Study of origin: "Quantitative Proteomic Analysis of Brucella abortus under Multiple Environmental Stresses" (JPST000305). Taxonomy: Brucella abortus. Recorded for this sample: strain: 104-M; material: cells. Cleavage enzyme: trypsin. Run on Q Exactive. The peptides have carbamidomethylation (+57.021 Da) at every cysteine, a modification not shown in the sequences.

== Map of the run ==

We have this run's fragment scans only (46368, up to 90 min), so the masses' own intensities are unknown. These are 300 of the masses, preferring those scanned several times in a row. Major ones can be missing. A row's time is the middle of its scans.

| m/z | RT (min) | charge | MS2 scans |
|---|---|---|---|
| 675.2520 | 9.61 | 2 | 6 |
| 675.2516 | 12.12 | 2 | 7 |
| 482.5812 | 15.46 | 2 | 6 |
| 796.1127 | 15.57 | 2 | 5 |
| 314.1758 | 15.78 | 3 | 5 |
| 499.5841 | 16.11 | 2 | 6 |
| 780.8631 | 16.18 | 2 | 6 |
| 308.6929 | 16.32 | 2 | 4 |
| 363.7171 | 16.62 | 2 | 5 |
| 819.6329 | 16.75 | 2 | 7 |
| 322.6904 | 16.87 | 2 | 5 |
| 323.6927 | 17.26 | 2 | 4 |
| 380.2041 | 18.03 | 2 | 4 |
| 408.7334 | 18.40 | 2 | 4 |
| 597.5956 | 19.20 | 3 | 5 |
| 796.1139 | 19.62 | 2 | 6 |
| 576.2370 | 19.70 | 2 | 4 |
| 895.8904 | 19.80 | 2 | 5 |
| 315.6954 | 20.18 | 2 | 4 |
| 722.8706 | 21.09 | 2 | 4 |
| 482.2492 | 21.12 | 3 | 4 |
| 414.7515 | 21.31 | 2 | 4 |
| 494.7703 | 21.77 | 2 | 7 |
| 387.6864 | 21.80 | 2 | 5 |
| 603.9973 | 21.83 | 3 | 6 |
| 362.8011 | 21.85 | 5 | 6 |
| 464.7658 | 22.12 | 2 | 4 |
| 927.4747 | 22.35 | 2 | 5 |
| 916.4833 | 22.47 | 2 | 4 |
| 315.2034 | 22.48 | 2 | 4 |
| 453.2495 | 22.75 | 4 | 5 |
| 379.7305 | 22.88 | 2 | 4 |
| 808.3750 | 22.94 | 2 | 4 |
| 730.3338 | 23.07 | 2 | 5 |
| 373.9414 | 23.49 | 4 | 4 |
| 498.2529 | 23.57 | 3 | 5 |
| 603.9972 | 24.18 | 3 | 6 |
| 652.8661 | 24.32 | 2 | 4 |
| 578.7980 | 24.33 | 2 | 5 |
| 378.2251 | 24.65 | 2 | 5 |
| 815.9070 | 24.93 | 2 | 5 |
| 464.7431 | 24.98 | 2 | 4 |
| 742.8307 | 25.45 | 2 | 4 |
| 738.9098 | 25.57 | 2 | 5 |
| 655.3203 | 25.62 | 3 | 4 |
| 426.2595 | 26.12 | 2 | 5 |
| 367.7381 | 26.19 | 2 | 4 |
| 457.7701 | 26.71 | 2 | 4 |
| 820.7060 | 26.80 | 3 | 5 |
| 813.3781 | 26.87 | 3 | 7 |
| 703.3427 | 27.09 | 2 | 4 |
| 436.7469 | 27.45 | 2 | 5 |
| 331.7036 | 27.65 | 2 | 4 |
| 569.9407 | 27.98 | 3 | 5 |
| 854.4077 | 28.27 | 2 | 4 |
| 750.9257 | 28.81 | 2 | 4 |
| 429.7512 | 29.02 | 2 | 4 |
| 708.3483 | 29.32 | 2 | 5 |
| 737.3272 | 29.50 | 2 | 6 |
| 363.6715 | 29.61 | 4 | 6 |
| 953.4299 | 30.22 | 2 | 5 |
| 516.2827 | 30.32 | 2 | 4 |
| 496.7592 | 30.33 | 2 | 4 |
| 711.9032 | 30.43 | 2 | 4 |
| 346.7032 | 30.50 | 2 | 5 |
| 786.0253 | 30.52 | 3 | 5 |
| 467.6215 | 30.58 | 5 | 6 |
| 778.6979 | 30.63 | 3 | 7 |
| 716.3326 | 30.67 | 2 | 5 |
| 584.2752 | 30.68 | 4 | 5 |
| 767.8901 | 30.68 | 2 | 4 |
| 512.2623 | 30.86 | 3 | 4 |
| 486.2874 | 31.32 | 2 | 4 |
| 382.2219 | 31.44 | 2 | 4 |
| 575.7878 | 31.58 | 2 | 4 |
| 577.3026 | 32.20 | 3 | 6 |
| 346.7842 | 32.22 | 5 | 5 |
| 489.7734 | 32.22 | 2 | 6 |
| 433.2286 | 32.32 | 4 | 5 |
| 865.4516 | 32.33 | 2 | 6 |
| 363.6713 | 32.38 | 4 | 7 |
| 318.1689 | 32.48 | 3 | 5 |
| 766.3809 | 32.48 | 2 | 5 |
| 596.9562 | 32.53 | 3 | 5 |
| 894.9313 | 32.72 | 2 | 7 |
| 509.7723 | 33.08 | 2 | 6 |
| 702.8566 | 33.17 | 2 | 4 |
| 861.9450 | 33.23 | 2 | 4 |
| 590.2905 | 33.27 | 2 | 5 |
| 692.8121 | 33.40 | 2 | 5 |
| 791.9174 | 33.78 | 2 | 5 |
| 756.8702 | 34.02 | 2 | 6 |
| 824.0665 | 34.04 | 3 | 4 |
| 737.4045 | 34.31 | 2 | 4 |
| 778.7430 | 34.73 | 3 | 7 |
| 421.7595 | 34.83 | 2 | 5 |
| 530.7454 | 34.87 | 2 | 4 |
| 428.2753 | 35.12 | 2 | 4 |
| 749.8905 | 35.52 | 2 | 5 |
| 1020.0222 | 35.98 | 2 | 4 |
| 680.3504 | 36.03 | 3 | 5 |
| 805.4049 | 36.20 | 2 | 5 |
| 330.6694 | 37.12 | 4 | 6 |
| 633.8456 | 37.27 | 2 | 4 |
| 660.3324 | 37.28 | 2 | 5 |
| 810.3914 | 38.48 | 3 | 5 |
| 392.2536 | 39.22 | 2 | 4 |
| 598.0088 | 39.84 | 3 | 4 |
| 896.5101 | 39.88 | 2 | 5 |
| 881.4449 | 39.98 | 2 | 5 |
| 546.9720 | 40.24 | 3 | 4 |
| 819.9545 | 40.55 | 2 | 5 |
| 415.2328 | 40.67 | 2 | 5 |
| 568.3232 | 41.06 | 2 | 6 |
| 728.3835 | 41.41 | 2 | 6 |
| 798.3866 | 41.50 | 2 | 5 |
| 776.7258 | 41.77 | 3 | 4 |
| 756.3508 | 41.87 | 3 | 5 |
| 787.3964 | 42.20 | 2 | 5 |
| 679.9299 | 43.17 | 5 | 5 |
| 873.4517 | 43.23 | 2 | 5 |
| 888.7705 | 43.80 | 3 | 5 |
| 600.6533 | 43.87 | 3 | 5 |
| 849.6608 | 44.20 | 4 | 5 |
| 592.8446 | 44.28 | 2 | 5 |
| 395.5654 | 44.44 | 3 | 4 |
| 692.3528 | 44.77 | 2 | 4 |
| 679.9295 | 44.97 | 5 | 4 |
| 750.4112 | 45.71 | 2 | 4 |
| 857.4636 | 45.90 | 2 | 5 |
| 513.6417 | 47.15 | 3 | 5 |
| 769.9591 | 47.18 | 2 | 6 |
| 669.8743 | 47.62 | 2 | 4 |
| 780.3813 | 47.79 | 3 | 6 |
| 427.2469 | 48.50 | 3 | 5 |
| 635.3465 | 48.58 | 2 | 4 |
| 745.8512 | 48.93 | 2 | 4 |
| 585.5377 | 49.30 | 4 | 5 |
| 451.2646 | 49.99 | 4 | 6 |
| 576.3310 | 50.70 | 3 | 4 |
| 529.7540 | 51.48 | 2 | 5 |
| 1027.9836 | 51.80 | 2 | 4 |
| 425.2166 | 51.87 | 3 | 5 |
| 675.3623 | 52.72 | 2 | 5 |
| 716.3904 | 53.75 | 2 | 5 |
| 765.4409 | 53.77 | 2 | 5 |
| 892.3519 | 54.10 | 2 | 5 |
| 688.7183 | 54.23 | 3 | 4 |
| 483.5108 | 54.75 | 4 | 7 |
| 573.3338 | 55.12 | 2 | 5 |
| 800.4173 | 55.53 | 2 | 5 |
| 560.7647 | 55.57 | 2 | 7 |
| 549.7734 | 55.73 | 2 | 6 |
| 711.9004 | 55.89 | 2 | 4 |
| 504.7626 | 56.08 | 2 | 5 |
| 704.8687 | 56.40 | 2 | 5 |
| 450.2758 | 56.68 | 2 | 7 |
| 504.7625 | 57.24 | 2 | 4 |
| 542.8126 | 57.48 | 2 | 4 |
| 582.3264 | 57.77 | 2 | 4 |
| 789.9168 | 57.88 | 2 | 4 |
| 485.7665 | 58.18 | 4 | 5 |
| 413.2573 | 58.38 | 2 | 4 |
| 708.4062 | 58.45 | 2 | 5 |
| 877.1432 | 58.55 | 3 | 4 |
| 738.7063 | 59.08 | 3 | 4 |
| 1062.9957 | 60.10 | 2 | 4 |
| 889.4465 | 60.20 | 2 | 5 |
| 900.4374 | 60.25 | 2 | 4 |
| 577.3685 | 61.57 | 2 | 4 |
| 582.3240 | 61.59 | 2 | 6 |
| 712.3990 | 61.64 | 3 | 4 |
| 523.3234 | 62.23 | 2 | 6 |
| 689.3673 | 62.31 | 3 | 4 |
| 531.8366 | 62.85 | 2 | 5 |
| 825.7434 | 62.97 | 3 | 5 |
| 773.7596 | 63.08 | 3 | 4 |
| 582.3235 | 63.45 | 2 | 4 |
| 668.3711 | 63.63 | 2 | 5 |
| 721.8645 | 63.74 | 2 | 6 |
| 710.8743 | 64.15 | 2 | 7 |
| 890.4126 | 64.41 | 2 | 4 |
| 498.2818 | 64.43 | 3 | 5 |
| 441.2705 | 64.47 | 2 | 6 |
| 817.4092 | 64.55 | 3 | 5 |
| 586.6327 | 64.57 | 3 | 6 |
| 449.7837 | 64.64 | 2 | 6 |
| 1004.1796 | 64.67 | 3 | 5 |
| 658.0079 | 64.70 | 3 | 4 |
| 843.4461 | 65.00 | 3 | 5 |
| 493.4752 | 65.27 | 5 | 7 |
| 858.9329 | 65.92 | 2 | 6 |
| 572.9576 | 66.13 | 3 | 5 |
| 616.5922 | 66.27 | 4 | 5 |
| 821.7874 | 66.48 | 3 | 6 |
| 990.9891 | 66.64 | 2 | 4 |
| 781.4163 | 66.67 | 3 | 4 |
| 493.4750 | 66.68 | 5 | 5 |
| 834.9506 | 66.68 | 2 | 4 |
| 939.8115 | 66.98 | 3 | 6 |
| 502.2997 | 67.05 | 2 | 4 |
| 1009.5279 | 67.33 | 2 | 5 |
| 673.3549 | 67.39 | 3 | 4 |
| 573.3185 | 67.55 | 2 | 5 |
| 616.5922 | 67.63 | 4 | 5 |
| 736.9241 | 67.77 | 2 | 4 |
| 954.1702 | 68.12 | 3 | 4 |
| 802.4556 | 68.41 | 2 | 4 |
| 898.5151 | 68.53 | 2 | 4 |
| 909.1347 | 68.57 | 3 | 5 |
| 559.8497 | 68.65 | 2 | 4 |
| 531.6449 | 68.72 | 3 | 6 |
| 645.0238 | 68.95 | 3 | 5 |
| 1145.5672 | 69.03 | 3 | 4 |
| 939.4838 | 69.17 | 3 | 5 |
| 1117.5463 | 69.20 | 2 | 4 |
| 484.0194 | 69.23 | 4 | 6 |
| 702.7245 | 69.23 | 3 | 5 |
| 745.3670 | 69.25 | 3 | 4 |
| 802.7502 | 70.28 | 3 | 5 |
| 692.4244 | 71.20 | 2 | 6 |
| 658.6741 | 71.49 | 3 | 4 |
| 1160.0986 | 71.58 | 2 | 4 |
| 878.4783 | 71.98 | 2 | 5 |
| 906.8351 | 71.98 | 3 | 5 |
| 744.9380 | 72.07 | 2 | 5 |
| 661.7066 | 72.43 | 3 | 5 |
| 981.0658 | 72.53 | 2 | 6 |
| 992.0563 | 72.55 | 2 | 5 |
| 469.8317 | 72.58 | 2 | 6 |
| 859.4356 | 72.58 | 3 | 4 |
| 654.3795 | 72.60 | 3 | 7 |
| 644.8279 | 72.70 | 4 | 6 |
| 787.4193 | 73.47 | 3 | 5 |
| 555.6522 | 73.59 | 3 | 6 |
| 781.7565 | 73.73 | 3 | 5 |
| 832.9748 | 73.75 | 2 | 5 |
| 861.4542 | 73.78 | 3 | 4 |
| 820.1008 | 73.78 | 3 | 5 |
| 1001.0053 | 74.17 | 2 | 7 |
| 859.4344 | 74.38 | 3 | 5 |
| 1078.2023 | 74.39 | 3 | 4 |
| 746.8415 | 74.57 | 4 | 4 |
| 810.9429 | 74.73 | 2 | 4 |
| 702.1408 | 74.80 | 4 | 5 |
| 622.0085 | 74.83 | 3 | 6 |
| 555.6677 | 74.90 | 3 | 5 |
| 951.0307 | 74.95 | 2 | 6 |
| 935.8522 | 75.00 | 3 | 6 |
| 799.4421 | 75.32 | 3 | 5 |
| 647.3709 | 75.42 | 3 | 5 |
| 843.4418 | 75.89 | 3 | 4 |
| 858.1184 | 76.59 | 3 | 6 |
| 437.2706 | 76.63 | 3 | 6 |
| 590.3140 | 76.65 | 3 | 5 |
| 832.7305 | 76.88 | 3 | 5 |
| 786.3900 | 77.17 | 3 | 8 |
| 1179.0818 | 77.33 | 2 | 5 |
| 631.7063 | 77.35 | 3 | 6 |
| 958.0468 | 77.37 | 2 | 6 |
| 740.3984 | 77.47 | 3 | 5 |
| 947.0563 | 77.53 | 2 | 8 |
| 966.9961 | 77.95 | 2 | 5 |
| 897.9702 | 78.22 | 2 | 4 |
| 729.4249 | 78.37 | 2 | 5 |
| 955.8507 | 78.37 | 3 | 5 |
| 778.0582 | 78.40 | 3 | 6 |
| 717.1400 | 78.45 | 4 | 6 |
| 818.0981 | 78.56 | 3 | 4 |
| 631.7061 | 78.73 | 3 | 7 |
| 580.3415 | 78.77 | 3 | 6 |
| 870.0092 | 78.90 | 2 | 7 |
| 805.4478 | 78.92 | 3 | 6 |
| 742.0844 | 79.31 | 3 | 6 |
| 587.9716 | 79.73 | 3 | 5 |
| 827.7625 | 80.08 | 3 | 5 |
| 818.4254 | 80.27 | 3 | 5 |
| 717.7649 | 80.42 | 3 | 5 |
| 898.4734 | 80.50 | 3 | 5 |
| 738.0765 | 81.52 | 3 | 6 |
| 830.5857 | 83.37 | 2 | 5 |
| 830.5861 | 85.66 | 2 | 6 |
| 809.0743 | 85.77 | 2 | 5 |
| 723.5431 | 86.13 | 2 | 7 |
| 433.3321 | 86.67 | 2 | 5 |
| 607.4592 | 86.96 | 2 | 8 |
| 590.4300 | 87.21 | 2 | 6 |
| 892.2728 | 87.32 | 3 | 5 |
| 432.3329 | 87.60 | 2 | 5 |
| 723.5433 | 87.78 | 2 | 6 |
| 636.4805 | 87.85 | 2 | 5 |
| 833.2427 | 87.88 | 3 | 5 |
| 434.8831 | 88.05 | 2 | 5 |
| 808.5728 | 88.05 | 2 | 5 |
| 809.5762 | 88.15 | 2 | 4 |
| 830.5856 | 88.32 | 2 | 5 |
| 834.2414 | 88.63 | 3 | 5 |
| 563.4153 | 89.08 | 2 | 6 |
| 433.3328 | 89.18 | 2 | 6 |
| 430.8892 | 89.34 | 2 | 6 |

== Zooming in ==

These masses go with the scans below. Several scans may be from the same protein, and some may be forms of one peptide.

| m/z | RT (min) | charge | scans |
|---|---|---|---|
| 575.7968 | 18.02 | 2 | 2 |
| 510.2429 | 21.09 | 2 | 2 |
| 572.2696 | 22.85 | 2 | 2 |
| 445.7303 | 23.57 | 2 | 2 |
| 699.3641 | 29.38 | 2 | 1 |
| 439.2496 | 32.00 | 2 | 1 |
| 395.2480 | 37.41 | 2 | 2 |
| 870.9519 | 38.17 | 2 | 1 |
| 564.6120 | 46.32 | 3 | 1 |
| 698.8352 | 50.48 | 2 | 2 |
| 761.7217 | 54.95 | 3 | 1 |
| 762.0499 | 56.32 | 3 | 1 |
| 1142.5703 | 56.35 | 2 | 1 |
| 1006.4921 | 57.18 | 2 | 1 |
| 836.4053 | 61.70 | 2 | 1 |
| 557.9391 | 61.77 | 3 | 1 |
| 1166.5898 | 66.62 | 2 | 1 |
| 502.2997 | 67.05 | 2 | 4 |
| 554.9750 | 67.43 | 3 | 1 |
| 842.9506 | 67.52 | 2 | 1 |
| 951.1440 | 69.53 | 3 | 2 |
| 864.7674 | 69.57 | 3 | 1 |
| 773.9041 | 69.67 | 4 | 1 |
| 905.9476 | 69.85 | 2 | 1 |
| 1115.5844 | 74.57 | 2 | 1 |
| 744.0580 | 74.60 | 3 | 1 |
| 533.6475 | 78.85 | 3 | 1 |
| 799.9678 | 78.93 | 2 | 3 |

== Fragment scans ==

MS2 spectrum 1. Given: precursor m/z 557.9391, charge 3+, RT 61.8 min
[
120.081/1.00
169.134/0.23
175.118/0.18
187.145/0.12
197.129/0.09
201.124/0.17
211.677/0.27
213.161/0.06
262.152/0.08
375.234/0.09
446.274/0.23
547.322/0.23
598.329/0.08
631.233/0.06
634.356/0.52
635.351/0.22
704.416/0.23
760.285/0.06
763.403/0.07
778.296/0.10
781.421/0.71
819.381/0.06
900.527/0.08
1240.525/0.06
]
Likeliest peptide: AGGQDSDFIFSTALSR
How sure: 99%
Interpreted peaks: F immonium = 120.081, y7 = 781.421, y6 = 634.356, y5 = 547.322, y4 = 446.274, y1 = 175.118, int. LS = 201.124, b8 = 778.296, y3 = 375.234, y2 = 262.152, b8-H2O = 760.285, b7 = 631.233

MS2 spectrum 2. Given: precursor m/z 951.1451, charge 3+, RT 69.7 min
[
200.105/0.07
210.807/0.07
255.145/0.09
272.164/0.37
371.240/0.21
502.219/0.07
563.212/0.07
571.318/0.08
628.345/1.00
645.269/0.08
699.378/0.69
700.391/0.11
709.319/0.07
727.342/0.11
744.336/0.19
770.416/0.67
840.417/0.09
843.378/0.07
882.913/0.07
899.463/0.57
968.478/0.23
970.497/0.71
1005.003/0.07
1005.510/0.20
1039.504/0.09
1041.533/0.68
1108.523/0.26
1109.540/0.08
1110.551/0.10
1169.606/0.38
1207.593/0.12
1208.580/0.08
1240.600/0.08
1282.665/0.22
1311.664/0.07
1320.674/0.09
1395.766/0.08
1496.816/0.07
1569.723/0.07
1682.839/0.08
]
Likeliest peptide: VDGTEIEVPDHYTLLQAAEAAGAEVPR
How sure: 99%
Interpreted peaks: y6 = 628.345, y10 = 970.497, y7 = 699.378, y11 = 1041.533, y8 = 770.416, y9 = 899.463, y12 = 1169.606, b18-NH3 2+ = 968.478, y13 = 1282.665, y3 = 371.240, b7 = 744.336, int. PDHYTL = 727.342, y21-NH3 2+ = 1110.551, y2-NH3 = 255.145, y5 = 571.318, y14 = 1395.766, b15 = 1682.839, y19 2+ = 1005.003, b14 = 1569.723, b5 = 502.219, int. QA = 200.105, y15 = 1496.816

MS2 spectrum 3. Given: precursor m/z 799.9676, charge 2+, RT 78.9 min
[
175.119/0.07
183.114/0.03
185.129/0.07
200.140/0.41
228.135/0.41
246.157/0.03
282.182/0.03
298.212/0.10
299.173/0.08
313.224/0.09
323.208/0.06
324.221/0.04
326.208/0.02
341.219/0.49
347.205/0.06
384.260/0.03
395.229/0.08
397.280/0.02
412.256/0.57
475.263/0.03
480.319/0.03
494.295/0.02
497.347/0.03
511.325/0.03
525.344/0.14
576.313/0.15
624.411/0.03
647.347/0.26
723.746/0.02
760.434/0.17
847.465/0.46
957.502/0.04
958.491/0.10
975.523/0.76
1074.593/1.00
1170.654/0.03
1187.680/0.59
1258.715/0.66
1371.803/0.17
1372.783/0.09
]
Likeliest peptide: NLLAIVQSIATQTAR
How sure: 99%
Interpreted peaks: y10 = 1074.593, y9 = 975.523, y12 = 1258.715, y11 = 1187.680, b4 = 412.256, b3 = 341.219, y8 = 847.465, a2 = 200.140, b2 = 228.135, y6 = 647.347, y7 = 760.434, y13 = 1371.803, y5 = 576.313, b5 = 525.344, int. LLA = 298.212, y9-NH3 = 958.491, a3 = 313.224, b4-NH3 = 395.229, y1 = 175.119, int. LA = 185.129, y3 = 347.205, b3-H2O = 323.208, y2 = 246.157, y4 = 475.263, b6 = 624.411, a5 = 497.347, y11-NH3 = 1170.654, a4 = 384.260, int. LAIV = 397.280

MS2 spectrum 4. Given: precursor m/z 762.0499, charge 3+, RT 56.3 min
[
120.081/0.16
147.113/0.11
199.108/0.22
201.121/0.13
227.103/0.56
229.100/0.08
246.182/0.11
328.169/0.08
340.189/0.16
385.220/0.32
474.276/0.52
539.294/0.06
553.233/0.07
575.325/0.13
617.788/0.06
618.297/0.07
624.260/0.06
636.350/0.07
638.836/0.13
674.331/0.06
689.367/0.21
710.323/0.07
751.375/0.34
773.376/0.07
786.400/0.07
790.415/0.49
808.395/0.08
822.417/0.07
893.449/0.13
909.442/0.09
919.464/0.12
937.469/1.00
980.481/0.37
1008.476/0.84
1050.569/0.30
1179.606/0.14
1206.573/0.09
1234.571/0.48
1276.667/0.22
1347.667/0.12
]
Likeliest peptide: DLRPGPN[Deamidated]GEAPEIFTNTPMVK
How sure: 98%
Interpreted peaks: b10 = 1008.476, int. PE = 227.103, y4 = 474.276, y7 = 790.415, b12 = 1234.571, a10 = 980.481, b7 = 751.375, b3 = 385.220, y9 = 1050.569, int. TP = 199.108, y11 = 1276.667, y6 = 689.367, F immonium = 120.081, int. PEI = 340.189, y10 = 1179.606, y11 2+ = 638.836, a2 = 201.121, y5 = 575.325, b13 = 1347.667, y8-H2O = 919.464, y1 = 147.113, y2 = 246.182, a12 = 1206.573, b8 = 808.395, int. PMV = 328.169, int. PM = 229.100, b6 = 636.350, b13 2+ = 674.331, b12 2+ = 617.788, b5 = 539.294

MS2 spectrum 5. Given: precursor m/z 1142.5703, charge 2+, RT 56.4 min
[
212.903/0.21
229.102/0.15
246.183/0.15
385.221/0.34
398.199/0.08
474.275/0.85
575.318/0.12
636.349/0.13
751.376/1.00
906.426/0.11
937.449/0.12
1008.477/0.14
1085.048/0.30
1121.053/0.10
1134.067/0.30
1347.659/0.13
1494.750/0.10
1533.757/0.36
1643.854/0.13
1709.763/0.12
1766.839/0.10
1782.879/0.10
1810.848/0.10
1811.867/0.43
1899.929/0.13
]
The same neutral mass as scan 4, at another charge and at about the same time. The peaks in common include that scan's b3, b6, b7, b10, b13, y2, y4 and y5.
Likeliest peptide: DLRPGPN[Deamidated]GEAPEIFTNTPMVK
How sure: 99%
Interpreted peaks: b7 = 751.376, y4 = 474.275, y14 = 1533.757, b3 = 385.221, parent-NH3 2+ = 1134.067, y20 2+ = 1085.048, y2 = 246.183, int. PM = 229.102, b10 = 1008.477, b6 = 636.349, b13 = 1347.659, y18 = 1899.929, b9 = 937.449, y5 = 575.318, a17 = 1782.879, b14 = 1494.750, b17 = 1810.848

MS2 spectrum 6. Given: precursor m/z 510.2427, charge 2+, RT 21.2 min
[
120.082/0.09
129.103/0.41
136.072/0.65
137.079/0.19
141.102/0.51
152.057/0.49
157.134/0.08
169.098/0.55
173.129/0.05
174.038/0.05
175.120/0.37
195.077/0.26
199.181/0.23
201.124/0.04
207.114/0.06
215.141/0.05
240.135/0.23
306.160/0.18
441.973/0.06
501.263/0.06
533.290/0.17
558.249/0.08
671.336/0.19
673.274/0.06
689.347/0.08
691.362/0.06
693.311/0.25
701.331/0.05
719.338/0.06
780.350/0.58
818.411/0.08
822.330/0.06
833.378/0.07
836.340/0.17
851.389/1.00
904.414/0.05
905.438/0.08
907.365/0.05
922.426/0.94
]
Likeliest peptide: PAASCAMGVR
How sure: 99%
Interpreted peaks: y8 = 851.389, y9 = 922.426, y7 = 780.350, b2 = 169.098, a2 = 141.102, y1 = 175.120, b3 = 240.135, y5 = 533.290, y8-H2O = 833.378, y9-H2O = 904.414

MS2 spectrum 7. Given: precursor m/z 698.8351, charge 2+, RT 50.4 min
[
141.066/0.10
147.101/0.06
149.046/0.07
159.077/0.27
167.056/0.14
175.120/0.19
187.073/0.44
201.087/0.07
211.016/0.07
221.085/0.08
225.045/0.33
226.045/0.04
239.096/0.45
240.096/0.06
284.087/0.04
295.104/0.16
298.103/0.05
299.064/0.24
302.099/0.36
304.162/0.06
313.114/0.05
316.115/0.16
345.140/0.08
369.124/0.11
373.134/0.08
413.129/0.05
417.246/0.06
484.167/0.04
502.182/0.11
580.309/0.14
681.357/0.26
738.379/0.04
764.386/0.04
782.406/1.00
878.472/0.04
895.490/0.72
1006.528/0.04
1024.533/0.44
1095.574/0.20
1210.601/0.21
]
Likeliest peptide: GEDAEITTYLER
How sure: 99%
Interpreted peaks: y6 = 782.406, y7 = 895.490, y8 = 1024.533, b2 = 187.073, b3 = 302.099, a2 = 159.077, y5 = 681.357, y10 = 1210.601, y9 = 1095.574, y1 = 175.120, int. EDA = 316.115, y4 = 580.309, b5 = 502.182, b4 = 373.134, a4 = 345.140, int. AE = 201.087, y3 = 417.246, y2 = 304.162, int. EDA-H2O = 298.103, y8-H2O = 1006.528, y7-NH3 = 878.472, b5-H2O = 484.167, b3-H2O = 284.087

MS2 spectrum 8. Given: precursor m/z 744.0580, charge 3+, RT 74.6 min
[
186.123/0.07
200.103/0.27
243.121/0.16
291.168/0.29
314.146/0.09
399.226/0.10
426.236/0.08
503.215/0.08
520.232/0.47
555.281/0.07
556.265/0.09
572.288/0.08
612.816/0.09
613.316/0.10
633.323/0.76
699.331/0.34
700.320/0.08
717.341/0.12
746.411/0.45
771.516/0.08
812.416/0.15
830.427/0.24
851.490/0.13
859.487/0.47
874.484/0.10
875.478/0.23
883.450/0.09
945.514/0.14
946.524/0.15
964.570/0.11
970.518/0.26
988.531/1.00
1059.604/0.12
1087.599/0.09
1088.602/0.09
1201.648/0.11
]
Likeliest peptide: QTTLESGIAQNVELLINDGSK
How sure: 99%
Interpreted peaks: y9 = 988.531, y6 = 633.323, y8 = 859.487, y5 = 520.232, y7 = 746.411, b7-H2O = 699.331, y3 = 291.168, int. AQ = 200.103, y9-H2O = 970.518, b8 = 830.427, b8-H2O = 812.416, b7 = 717.341, y11 = 1201.648, b5-NH3 = 556.265, y10 iso1 = 1088.602, b9-H2O = 883.450, y10 = 1087.599, int. AQN = 314.146, y5-NH3 = 503.215, b4-H2O = 426.236, b7-NH3 = 700.320, b5-H2O = 555.281

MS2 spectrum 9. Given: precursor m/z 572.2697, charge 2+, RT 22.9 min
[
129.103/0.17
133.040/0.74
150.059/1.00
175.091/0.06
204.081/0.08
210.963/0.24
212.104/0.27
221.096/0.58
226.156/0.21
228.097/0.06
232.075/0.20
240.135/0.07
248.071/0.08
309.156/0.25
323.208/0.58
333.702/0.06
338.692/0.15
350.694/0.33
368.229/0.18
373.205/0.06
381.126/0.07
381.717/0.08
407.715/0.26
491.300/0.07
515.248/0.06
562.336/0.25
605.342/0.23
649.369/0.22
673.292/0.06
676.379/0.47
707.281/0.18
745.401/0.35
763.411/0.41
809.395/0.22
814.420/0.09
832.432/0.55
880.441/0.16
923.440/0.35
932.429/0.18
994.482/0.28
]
Likeliest peptide: GGPPKPAASCAM
How sure: 99%
Interpreted peaks: y1 = 150.059, int. PPK = 323.208, y2 = 221.096, b8 = 676.379, b9 = 763.411, b10 = 923.440, b9-H2O = 745.401, b11 = 994.482, b3 = 212.104, b4 = 309.156, int. PPKPAA = 562.336, b7 = 605.342, int. PK = 226.156, int. CA = 232.075, int. KPAA = 368.229, y9 = 932.429, y7 = 707.281, b8 2+ = 338.692, int. SC = 248.071, int. CA-CO = 204.081, int. PAA = 240.135, y3 = 381.126, int. PPKPA = 491.300, b9-H2O 2+ = 373.205, y10 2+ = 515.248

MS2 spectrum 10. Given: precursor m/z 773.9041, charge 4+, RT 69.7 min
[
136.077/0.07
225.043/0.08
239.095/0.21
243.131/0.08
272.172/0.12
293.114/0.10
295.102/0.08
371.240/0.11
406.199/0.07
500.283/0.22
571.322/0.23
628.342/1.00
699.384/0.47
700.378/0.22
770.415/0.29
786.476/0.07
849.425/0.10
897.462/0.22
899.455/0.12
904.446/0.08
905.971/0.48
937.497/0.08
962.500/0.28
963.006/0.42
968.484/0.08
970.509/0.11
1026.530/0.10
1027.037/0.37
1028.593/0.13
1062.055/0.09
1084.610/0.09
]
Compared with scan 2, the neutral mass is about 241.17 Da heavier. Recurring here: that scan's y3, y5, y6, y7, y8, y9 and y10.
Likeliest peptide: IKVDGTEIEVPDHYTLLQAAEAAGAEVPR
How sure: 99%
Interpreted peaks: y6 = 628.342, b16 2+ = 905.971, y7 = 699.384, b17 2+ iso1 = 963.006, y8 = 770.415, b17 2+ = 962.500, y5 = 571.322, y4 = 500.283, b16-NH3 2+ = 897.462, y9 = 899.455, y2 = 272.172, y3 = 371.240, y10 = 970.509, b18 2+ = 1026.530, b15 2+ = 849.425, b19 2+ = 1062.055, b9-NH3 = 968.484, Y immonium = 136.077

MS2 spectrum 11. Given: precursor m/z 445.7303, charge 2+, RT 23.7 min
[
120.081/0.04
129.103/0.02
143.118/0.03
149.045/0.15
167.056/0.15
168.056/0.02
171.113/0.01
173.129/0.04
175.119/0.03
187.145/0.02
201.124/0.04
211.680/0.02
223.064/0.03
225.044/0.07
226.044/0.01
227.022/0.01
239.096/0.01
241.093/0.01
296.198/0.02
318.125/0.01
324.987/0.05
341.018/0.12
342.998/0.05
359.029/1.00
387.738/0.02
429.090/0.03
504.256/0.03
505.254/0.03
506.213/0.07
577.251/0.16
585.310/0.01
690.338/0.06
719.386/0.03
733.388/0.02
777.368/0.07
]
Likeliest peptide: LSIAGNCR
How sure: 99%
Interpreted peaks: y5 = 577.251, y4 = 506.213, y7 = 777.368, y6 = 690.338, a2 = 173.129, b2 = 201.124, y1 = 175.119, b3-H2O = 296.198, y2-NH3 = 318.125

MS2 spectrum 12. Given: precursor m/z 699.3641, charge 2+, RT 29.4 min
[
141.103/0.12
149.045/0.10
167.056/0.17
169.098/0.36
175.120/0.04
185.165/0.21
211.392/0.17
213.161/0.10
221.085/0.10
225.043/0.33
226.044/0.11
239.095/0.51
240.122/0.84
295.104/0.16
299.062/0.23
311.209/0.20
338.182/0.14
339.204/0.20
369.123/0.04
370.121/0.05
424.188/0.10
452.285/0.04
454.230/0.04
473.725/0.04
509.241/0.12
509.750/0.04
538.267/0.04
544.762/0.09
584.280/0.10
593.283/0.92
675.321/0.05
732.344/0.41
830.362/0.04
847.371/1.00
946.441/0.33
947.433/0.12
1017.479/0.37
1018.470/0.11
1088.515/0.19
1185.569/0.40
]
Likeliest peptide: IVPAAVN[Deamidated]GHAEYR
How sure: 99%
Interpreted peaks: y7 = 847.371, y11 2+ = 593.283, y6 = 732.344, y11 = 1185.569, y9 = 1017.479, int. PA = 169.098, y8 = 946.441, a2 = 185.165, int. VPAA = 339.204, y10 = 1088.515, y2 = 338.182, y9 2+ = 509.241, int. PA-CO = 141.103, y11-H2O 2+ = 584.280, b2 = 213.161, y7 2+ = 424.188, y10 2+ = 544.762, y5 = 675.321, b5 = 452.285, y1 = 175.120, y8 2+ = 473.725, int. PAAVN[Deamidated] = 454.230, y4 = 538.267

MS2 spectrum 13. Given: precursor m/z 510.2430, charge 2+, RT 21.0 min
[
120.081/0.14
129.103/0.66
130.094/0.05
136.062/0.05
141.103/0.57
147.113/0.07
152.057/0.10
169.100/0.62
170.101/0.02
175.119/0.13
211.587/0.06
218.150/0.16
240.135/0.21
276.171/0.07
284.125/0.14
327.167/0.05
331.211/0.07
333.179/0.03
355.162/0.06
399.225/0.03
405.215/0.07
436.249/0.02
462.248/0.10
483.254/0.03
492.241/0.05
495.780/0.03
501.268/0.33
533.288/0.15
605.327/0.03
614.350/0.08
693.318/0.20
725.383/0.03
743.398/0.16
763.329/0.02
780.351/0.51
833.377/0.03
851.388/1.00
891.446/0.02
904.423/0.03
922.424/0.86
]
The same precursor as scan 6 and at about the same time. Recurring here: scan 6's b2, b3, y1, y5, y7, y8 and y9.
Likeliest peptide: PAASCAMGVR
How sure: 99%
Interpreted peaks: y8 = 851.388, y9 = 922.424, b2 = 169.100, a2 = 141.103, y7 = 780.351, b3 = 240.135, y6 = 693.318, y5 = 533.288, y1 = 175.119, y4 = 462.248, y3 = 331.211, b4 = 327.167, y9-H2O = 904.423, y8-H2O = 833.377, y7-NH3 = 763.329

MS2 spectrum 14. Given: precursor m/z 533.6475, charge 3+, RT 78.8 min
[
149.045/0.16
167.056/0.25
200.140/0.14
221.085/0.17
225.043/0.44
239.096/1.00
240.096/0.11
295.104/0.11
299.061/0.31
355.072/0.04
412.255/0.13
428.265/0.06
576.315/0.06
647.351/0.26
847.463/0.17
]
Same neutral mass as scan 3, in a different charge state and at about the same time. Shared peaks include scan 3's b4, y5, y6 and y8.
Likeliest peptide: NLLAIVQSIATQTAR
How sure: 90%
Interpreted peaks: y6 = 647.351, y8 = 847.463, a2 = 200.140, b4 = 412.255, y5 = 576.315

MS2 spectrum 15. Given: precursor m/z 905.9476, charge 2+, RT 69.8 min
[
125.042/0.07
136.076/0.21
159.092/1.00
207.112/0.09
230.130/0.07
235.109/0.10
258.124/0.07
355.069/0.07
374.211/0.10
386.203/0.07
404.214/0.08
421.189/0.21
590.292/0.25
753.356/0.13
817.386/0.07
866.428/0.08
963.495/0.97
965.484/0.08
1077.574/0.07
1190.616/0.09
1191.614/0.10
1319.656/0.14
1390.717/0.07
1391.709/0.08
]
Likeliest peptide: YAWAENLPLYWQEK
How sure: 99%
Interpreted peaks: W immonium = 159.092, y7 = 963.495, y4 = 590.292, b3 = 421.189, Y immonium = 136.076, y10 = 1319.656, y5 = 753.356, b2 = 235.109, y9 iso1 = 1191.614, a2 = 207.112, y9 = 1190.616, y6 = 866.428, y11 iso1 = 1391.709, y3 = 404.214, int. AW-CO = 230.130, int. AW = 258.124, y11 = 1390.717, y3-H2O = 386.203, int. PLYWQE = 817.386

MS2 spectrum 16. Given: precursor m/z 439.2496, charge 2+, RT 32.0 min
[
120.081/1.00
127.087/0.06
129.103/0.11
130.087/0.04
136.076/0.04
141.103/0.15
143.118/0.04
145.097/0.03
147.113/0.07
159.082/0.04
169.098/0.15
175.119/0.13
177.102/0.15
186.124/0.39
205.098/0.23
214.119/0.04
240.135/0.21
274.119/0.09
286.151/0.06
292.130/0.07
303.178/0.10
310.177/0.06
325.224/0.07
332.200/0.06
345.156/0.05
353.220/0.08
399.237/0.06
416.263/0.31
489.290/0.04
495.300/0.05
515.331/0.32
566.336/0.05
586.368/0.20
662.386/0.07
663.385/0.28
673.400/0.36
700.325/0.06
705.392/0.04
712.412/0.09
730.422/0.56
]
Likeliest peptide: FGSAVLQR
How sure: 99%
Interpreted peaks: F immonium = 120.081, y7 = 730.422, y6 = 673.400, y4 = 515.331, y3 = 416.263, b2 = 205.098, y5 = 586.368, a2 = 177.102, y1 = 175.119, y2 = 303.178, b3-H2O = 274.119, y7-H2O = 712.412, b3 = 292.130, y2-NH3 = 286.151, y3-NH3 = 399.237, b4-H2O = 345.156

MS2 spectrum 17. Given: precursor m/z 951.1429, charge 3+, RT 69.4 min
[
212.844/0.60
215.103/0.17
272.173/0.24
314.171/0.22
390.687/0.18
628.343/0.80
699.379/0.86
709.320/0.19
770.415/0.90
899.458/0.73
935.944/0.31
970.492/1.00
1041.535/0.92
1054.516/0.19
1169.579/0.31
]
Same precursor as scan 2 and at about the same time. The peaks in common include that scan's y6, y7, y8, y9, y10 and y11.
Likeliest peptide: VDGTEIEVPDHYTLLQAAEAAGAEVPR
How sure: 90%
Interpreted peaks: y10 = 970.492, y11 = 1041.535, y8 = 770.415, y7 = 699.379, y6 = 628.343, y9 = 899.458, y12 = 1169.579, y2 = 272.173, b2 = 215.103

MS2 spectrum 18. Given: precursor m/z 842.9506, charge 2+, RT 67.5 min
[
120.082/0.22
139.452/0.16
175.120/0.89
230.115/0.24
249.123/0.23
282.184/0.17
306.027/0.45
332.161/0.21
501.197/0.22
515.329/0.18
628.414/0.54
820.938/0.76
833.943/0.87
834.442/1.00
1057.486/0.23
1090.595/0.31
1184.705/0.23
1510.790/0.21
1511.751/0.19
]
Likeliest peptide: FTTEVAGISELGLIGR with a sodium ion in place of a proton (+21.982 Da); the site is not settled
How sure: 40%
Interpreted peaks: parent-NH3 2+ = 834.442, y1 = 175.120, parent-H2O 2+ = 833.943, y6 = 628.414, b10 = 1057.486, b2 = 249.123, y12 = 1184.705, b4 = 501.197, F immonium = 120.082, b3-H2O = 332.161, b15 = 1510.790, y5 = 515.329

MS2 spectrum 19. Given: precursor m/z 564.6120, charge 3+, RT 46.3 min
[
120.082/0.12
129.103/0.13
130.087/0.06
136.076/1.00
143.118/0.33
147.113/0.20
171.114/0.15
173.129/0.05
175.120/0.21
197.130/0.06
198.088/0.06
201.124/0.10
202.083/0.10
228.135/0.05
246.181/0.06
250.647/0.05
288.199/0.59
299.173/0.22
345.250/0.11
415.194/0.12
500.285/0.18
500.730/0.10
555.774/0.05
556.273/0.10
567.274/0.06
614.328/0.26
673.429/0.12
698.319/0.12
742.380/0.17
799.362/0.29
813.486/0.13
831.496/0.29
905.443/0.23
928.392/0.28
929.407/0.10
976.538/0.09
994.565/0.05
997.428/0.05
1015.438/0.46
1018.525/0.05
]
Likeliest peptide: NSNVCVLYQNPDLR
How sure: 99%
Interpreted peaks: Y immonium = 136.076, y2 = 288.199, y5 = 614.328, y7 = 905.443, y1 = 175.120, y4 = 500.285, y6 = 742.380, b4 = 415.194, b2 = 202.083, y8 = 1018.525, y4 2+ = 250.647
Likely also present: AVQIGGTAYGTTQVVVK/3 at m/z 564.65, with y1 = 147.113, b2 = 171.114, y2 = 246.181, b3 = 299.173, y3 = 345.250, y6 = 673.429, y8 = 831.496, y9 = 994.565

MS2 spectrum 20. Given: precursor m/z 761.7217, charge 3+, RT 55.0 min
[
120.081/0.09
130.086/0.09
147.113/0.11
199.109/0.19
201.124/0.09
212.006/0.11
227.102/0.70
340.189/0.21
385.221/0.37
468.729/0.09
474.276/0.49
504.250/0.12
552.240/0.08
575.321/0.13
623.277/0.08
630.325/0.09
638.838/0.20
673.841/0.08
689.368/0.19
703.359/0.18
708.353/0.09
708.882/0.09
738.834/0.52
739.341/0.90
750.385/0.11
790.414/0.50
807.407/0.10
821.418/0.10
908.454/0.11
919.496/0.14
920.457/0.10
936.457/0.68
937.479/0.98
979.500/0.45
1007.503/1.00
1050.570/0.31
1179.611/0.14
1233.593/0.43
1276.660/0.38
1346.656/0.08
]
Compared with scan 5, the neutral mass is about 0.98 Da lighter. The peaks in common include that scan's b3, y4 and y5. Shifted by that mass: that scan's b7 to 750.385, b9 to 936.457, b10 to 1007.503, b13 to 1346.656.
Likeliest peptide: DLRPGPNGEAPEIFTNTPMVK
How sure: 99%
Interpreted peaks: b10 = 1007.503, y8 = 937.479, int. PE = 227.102, b9 = 936.457, y7 = 790.414, y4 = 474.276, a10 = 979.500, b12 = 1233.593, y11 = 1276.660, b3 = 385.221, y9 = 1050.570, int. PEI = 340.189, y11 2+ = 638.838, int. TP = 199.109, y6 = 689.368, y10 = 1179.611, y5 = 575.321, b10 2+ = 504.250, y1 = 147.113, b7 = 750.385, y8-NH3 = 920.457, b8 = 807.407, F immonium = 120.081, y11-NH3 2+ = 630.325, y1-NH3 = 130.086, b9 2+ = 468.729, a2 = 201.124, b13 = 1346.656, int. PGPNGE = 552.240, b13 2+ = 673.841

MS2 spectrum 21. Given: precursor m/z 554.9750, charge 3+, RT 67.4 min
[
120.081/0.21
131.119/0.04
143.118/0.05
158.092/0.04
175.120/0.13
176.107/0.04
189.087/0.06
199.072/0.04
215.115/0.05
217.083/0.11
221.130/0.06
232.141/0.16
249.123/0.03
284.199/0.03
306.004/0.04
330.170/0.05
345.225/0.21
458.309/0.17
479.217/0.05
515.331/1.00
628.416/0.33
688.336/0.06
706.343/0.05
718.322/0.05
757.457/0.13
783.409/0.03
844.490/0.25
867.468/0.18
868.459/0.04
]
Likeliest peptide: FTTEVAGISELGLIGR
How sure: 99%
Interpreted peaks: y5 = 515.331, y6 = 628.416, y8 = 844.490, F immonium = 120.081, y3 = 345.225, y4 = 458.309, y2 = 232.141, y7 = 757.457, y1 = 175.120, int. SE = 217.083, b7-H2O = 688.336, a2 = 221.130, int. SE-CO = 189.087, b7 = 706.343, y2-NH3 = 215.115, b4 = 479.217, int. SE-H2O = 199.072, y1-NH3 = 158.092, int. LGL = 284.199, b2 = 249.123

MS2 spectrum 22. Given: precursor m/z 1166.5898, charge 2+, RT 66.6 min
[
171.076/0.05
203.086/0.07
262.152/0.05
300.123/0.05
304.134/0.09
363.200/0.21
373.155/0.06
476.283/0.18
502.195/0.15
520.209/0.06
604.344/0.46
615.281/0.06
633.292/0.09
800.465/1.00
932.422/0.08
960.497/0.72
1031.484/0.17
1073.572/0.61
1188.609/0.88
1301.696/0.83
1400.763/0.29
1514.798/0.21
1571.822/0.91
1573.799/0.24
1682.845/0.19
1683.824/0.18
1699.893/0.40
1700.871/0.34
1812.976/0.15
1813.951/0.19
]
Likeliest peptide: AMTSELQGNVIDLCPVGALTSR
How sure: 99%
Interpreted peaks: y8 = 800.465, y15 = 1571.822, y11 = 1188.609, y12 = 1301.696, y9 = 960.497, y10 = 1073.572, y6 = 604.344, y16 = 1699.893, y13 = 1400.763, y14 = 1514.798, y3 = 363.200, y16-NH3 = 1682.845, y4 = 476.283, b10 = 1031.484, y17 = 1812.976, b5-H2O = 502.195, b6 = 633.292, b3 = 304.134, b9 = 932.422, b2 = 203.086, b6-H2O = 615.281, b4-H2O = 373.155, b5 = 520.209, y2 = 262.152

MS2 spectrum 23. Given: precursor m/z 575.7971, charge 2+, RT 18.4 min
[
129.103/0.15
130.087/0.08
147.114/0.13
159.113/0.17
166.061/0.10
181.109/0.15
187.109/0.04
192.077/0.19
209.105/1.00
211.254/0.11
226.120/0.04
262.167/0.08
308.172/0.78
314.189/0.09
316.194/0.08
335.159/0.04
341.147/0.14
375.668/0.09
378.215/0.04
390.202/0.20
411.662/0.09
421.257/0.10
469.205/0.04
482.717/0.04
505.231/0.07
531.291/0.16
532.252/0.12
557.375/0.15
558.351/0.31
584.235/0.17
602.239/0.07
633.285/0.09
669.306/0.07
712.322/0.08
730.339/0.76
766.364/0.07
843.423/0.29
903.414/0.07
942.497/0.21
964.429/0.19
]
Likeliest peptide: AHVLPGADGADK
How sure: 99%
Interpreted peaks: b2 = 209.105, b3 = 308.172, y8 = 730.339, y9 = 843.423, y10 = 942.497, y4 = 390.202, y1-H2O = 129.103, a2 = 181.109, int. PGAD = 341.147, y1 = 147.114, b4 = 421.257, y7 = 633.285, y1-NH3 = 130.087, y8-H2O = 712.322, y5 = 505.231, int. PGA = 226.120, int. PGADGA = 469.205

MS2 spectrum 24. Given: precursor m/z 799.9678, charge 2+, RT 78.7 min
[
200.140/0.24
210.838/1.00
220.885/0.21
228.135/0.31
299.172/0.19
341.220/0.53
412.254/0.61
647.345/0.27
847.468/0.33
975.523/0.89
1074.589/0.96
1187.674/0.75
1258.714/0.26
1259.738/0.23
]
The same neutral mass as scan 14, in a different charge state and at about the same time. Recurring here: that scan's b4, y6 and y8.
Likeliest peptide: NLLAIVQSIATQTAR
How sure: 99%
Interpreted peaks: y10 = 1074.589, y9 = 975.523, y11 = 1187.674, b4 = 412.254, b3 = 341.220, y8 = 847.468, b2 = 228.135, y6 = 647.345, y12 = 1258.714, a2 = 200.140

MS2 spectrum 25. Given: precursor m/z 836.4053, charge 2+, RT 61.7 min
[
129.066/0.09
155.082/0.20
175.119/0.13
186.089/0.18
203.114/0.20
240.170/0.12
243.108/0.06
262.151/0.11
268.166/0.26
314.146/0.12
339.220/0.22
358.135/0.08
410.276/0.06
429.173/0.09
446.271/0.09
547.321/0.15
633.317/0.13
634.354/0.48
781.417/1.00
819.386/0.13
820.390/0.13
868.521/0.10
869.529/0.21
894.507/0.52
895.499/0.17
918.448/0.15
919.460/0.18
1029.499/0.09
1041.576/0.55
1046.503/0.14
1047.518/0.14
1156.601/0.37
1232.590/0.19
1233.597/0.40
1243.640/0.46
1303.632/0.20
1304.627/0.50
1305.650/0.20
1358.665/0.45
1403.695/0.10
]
The same neutral mass as scan 1, in a different charge state and at about the same time. Shared peaks include that scan's y1, y2, y4, y5, y6 and y7.
Likeliest peptide: AGGQDSDFIFSTALSR
How sure: 99%
Interpreted peaks: y7 = 781.417, y9 = 1041.576, y8 = 894.507, y6 = 634.354, y11 = 1243.640, y12 = 1358.665, y10 = 1156.601, b3 = 186.089, y5 = 547.321, y1 = 175.119, b4 = 314.146, y2 = 262.151, y4 = 446.271, b5 = 429.173, b2 = 129.066, int. GGQD = 358.135, int. GGQ = 243.108
Likely also present: GPLVAWQVADISEER/2 at m/z 835.43, with b2 = 155.082, b3 = 268.166, y5 = 633.317, y7 = 819.386, y10 = 1232.590, y11 = 1303.632

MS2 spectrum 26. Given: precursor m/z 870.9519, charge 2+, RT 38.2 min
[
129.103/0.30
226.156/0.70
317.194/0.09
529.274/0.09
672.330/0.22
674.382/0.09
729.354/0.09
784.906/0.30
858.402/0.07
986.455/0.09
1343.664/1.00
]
Likeliest peptide: TAPKPFLQEAEPDAAR
How sure: 90%
Interpreted peaks: y12 = 1343.664, int. PK = 226.156, y14 2+ = 784.906, y12 2+ = 672.330, y9 = 986.455, y3 = 317.194, y7 = 729.354, y5 = 529.274, y8 = 858.402

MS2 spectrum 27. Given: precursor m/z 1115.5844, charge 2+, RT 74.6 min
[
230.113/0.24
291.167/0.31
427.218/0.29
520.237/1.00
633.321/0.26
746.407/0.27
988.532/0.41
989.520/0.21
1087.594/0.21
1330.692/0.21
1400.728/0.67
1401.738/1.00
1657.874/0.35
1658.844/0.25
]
Same neutral mass as scan 8, at another charge and at about the same time. Shared peaks include scan 8's y3, y5, y6, y7, y9 and y10.
Likeliest peptide: QTTLESGIAQNVELLINDGSK
How sure: 90%
Interpreted peaks: y13 iso1 = 1401.738, y5 = 520.237, y13 = 1400.728, y9 = 988.532, y16 = 1657.874, y3 = 291.167, b4-NH3 = 427.218, y7 = 746.407, y6 = 633.321, b2 = 230.113, y10 = 1087.594

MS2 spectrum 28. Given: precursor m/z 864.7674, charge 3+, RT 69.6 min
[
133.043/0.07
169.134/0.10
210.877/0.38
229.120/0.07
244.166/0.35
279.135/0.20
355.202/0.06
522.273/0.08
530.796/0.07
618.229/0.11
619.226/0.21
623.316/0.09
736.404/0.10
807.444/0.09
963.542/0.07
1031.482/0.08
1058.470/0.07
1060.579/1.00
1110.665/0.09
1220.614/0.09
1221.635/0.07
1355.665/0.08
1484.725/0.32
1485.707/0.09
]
Compared with scan 22, this peptide measures about 260.12 Da heavier. The peaks in common include that scan's b10. Shifted by that mass: that scan's y2 to 522.273 (y4 here), y3 to 623.316 (y5 here), y4 to 736.404 (y6 here), y8 to 1060.579 (y10 here), y9 to 1220.614 (y11 here).
Likeliest peptide: AMTSELQGNVIDLCPVGALTSRPY
How sure: 90%
Interpreted peaks: y10 = 1060.579, y2 = 279.135, y6 = 736.404, y11 = 1220.614, y5 = 623.316, y7 = 807.444, b13-NH3 = 1355.665, y4 = 522.273, b10 = 1031.482, C(cam) immonium = 133.043, y10 2+ = 530.796, y9 = 963.542, int. ID = 229.120

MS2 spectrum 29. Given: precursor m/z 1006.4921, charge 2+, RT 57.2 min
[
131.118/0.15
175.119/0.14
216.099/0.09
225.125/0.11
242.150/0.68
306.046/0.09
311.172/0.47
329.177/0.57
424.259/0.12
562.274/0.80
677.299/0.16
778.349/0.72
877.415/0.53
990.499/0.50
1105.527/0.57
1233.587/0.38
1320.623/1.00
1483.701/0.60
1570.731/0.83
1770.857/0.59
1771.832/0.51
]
Likeliest peptide: IQSLSYSQDLVTDSNWR
How sure: 99%
Interpreted peaks: y11 = 1320.623, y13 = 1570.731, y4 = 562.274, y6 = 778.349, b2 = 242.150, y12 = 1483.701, y9 = 1105.527, b3 = 329.177, y7 = 877.415, y8 = 990.499, b3-H2O = 311.172, y10 = 1233.587, y5 = 677.299, y1 = 175.119, b4-H2O = 424.259, b2-NH3 = 225.125, int. QS = 216.099

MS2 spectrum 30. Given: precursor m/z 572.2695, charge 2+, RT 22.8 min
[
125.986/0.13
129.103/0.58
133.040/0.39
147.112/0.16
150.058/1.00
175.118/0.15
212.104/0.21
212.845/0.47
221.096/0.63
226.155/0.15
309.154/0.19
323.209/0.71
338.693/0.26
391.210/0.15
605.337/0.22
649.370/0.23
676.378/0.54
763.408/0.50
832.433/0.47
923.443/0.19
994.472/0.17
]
Same precursor as scan 9 and at about the same time. Shared peaks include that scan's b7, b8, b8 2+, b9, b10, b11, y1 and y2.
Likeliest peptide: GGPPKPAASCAM
How sure: 99%
Interpreted peaks: y1 = 150.058, int. PPK = 323.209, y2 = 221.096, b8 = 676.378, b9 = 763.408, b8 2+ = 338.693, b7 = 605.337, b3 = 212.104, b10 = 923.443, b4 = 309.154, b11 = 994.472, int. PK = 226.155

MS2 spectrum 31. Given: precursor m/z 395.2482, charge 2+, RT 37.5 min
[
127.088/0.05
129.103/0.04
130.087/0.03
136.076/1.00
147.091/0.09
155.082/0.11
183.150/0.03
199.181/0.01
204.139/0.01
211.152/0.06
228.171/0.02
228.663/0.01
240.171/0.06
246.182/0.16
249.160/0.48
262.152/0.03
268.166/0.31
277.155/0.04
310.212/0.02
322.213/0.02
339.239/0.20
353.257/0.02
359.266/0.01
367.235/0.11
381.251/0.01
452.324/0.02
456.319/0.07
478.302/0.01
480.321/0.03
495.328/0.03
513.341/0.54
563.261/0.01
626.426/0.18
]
Likeliest peptide: YIGPLVK
How sure: 99%
Interpreted peaks: Y immonium = 136.076, y5 = 513.341, a2 = 249.160, int. IGP = 268.166, y6 = 626.426, y2 = 246.182, int. GPLV = 367.235, int. GP = 155.082, y4 = 456.319, int. GP-CO = 127.088, y1-H2O = 129.103, b2 = 277.155, y1-NH3 = 130.087, int. PLV = 310.212, y2-H2O = 228.171, y4 2+ = 228.663, y3 = 359.266, int. IGPL = 381.251

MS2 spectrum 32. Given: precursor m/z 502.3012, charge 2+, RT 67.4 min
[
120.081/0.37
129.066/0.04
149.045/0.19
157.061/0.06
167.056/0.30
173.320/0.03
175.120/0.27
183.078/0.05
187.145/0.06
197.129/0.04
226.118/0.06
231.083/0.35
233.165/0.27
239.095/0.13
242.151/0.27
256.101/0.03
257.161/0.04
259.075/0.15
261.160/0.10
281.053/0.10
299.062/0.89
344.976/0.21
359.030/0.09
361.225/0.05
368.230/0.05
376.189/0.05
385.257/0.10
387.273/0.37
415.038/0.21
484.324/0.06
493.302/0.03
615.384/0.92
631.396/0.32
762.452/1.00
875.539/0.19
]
Likeliest peptide: GALFLDLVR
How sure: 99%
Interpreted peaks: y6 = 762.452, y5 = 615.384, y3 = 387.273, F immonium = 120.081, int. LF-CO = 233.165, y1 = 175.120, b3 = 242.151, y7 = 875.539, int. LF = 261.160, int. FLD = 376.189, b2 = 129.066, y2-NH3 = 257.161, parent-H2O 2+ = 493.302

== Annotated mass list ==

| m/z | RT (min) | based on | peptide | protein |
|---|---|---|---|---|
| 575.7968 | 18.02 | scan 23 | AHVLPGADGADK | histidine kinase (Q57BM2) |
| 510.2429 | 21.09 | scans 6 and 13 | PAASCAMGVR | nuoG |
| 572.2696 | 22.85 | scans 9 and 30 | GGPPKPAASCAM | nuoG |
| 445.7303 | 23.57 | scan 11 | LSIAGNCR | nuoG |
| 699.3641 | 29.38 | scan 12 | IVPAAVN[Deamidated]GHAEYR | histidine kinase (Q57BM2) |
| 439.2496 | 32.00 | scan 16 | FGSAVLQR | histidine kinase (Q57BM2) |
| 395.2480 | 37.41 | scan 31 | YIGPLVK | nuoG |
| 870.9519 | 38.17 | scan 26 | TAPKPFLQEAEPDAAR | histidine kinase (Q57BM2) |
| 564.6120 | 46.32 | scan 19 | NSNVCVLYQNPDLR | histidine kinase (Q57BM2) |
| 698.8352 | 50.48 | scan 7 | GEDAEITTYLER | nuoG |
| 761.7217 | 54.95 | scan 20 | DLRPGPNGEAPEIFTNTPMVK | nuoG |
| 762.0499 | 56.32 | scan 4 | DLRPGPN[Deamidated]GEAPEIFTNTPMVK | nuoG |
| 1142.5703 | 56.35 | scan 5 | DLRPGPN[Deamidated]GEAPEIFTNTPMVK | nuoG |
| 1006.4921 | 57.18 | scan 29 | IQSLSYSQDLVTDSNWR | histidine kinase (Q57BM2) |
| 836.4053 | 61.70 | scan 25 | AGGQDSDFIFSTALSR | histidine kinase (Q57BM2) |
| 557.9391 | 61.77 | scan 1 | AGGQDSDFIFSTALSR | histidine kinase (Q57BM2) |
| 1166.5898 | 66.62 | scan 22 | AMTSELQGNVIDLCPVGALTSR | nuoG |
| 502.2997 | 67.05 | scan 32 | GALFLDLVR | histidine kinase (Q57BM2) |
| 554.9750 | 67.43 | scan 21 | FTTEVAGISELGLIGR | nuoG |
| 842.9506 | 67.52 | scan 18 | FTTEVAGISELGLIGR with a sodium ion in place of a proton (+21.982 Da); the site is not settled (only a guess) | nuoG, if the peptide is right |
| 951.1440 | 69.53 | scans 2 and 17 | VDGTEIEVPDHYTLLQAAEAAGAEVPR | nuoG |
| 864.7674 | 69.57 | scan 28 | AMTSELQGNVIDLCPVGALTSRPY | nuoG |
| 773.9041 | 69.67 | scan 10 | IKVDGTEIEVPDHYTLLQAAEAAGAEVPR | nuoG |
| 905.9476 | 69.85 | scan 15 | YAWAENLPLYWQEK | histidine kinase (Q57BM2) |
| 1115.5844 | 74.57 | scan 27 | QTTLESGIAQNVELLINDGSK | histidine kinase (Q57BM2) |
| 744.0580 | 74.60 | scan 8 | QTTLESGIAQNVELLINDGSK | histidine kinase (Q57BM2) |
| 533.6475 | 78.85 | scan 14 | NLLAIVQSIATQTAR | histidine kinase (Q57BM2) |
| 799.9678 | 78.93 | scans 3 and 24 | NLLAIVQSIATQTAR | histidine kinase (Q57BM2) |

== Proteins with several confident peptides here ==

- Scans 1, 3, 8, 12, 14, 15, 16, 19, 23, 24, 25, 26, 27, 29 and 32: 11 peptides of histidine kinase (BruAb1_1642, Q57BM2). These scans cover residues 2-17, 27-54, 57-72, 78-98, 149-163, 179-204, 263-274 and 296-316 of its 335 residues.
- Scans 2, 4, 5, 6, 7, 9, 10, 11, 13, 17, 20, 21, 22, 28, 30 and 31: 11 peptides of NADH-quinone oxidoreductase (nuoG, Q57DU5). These scans cover residues 4-32, 39-46, 54-89, 143-149 and 164-215 of its 694 residues. Scan 18 may belong here too.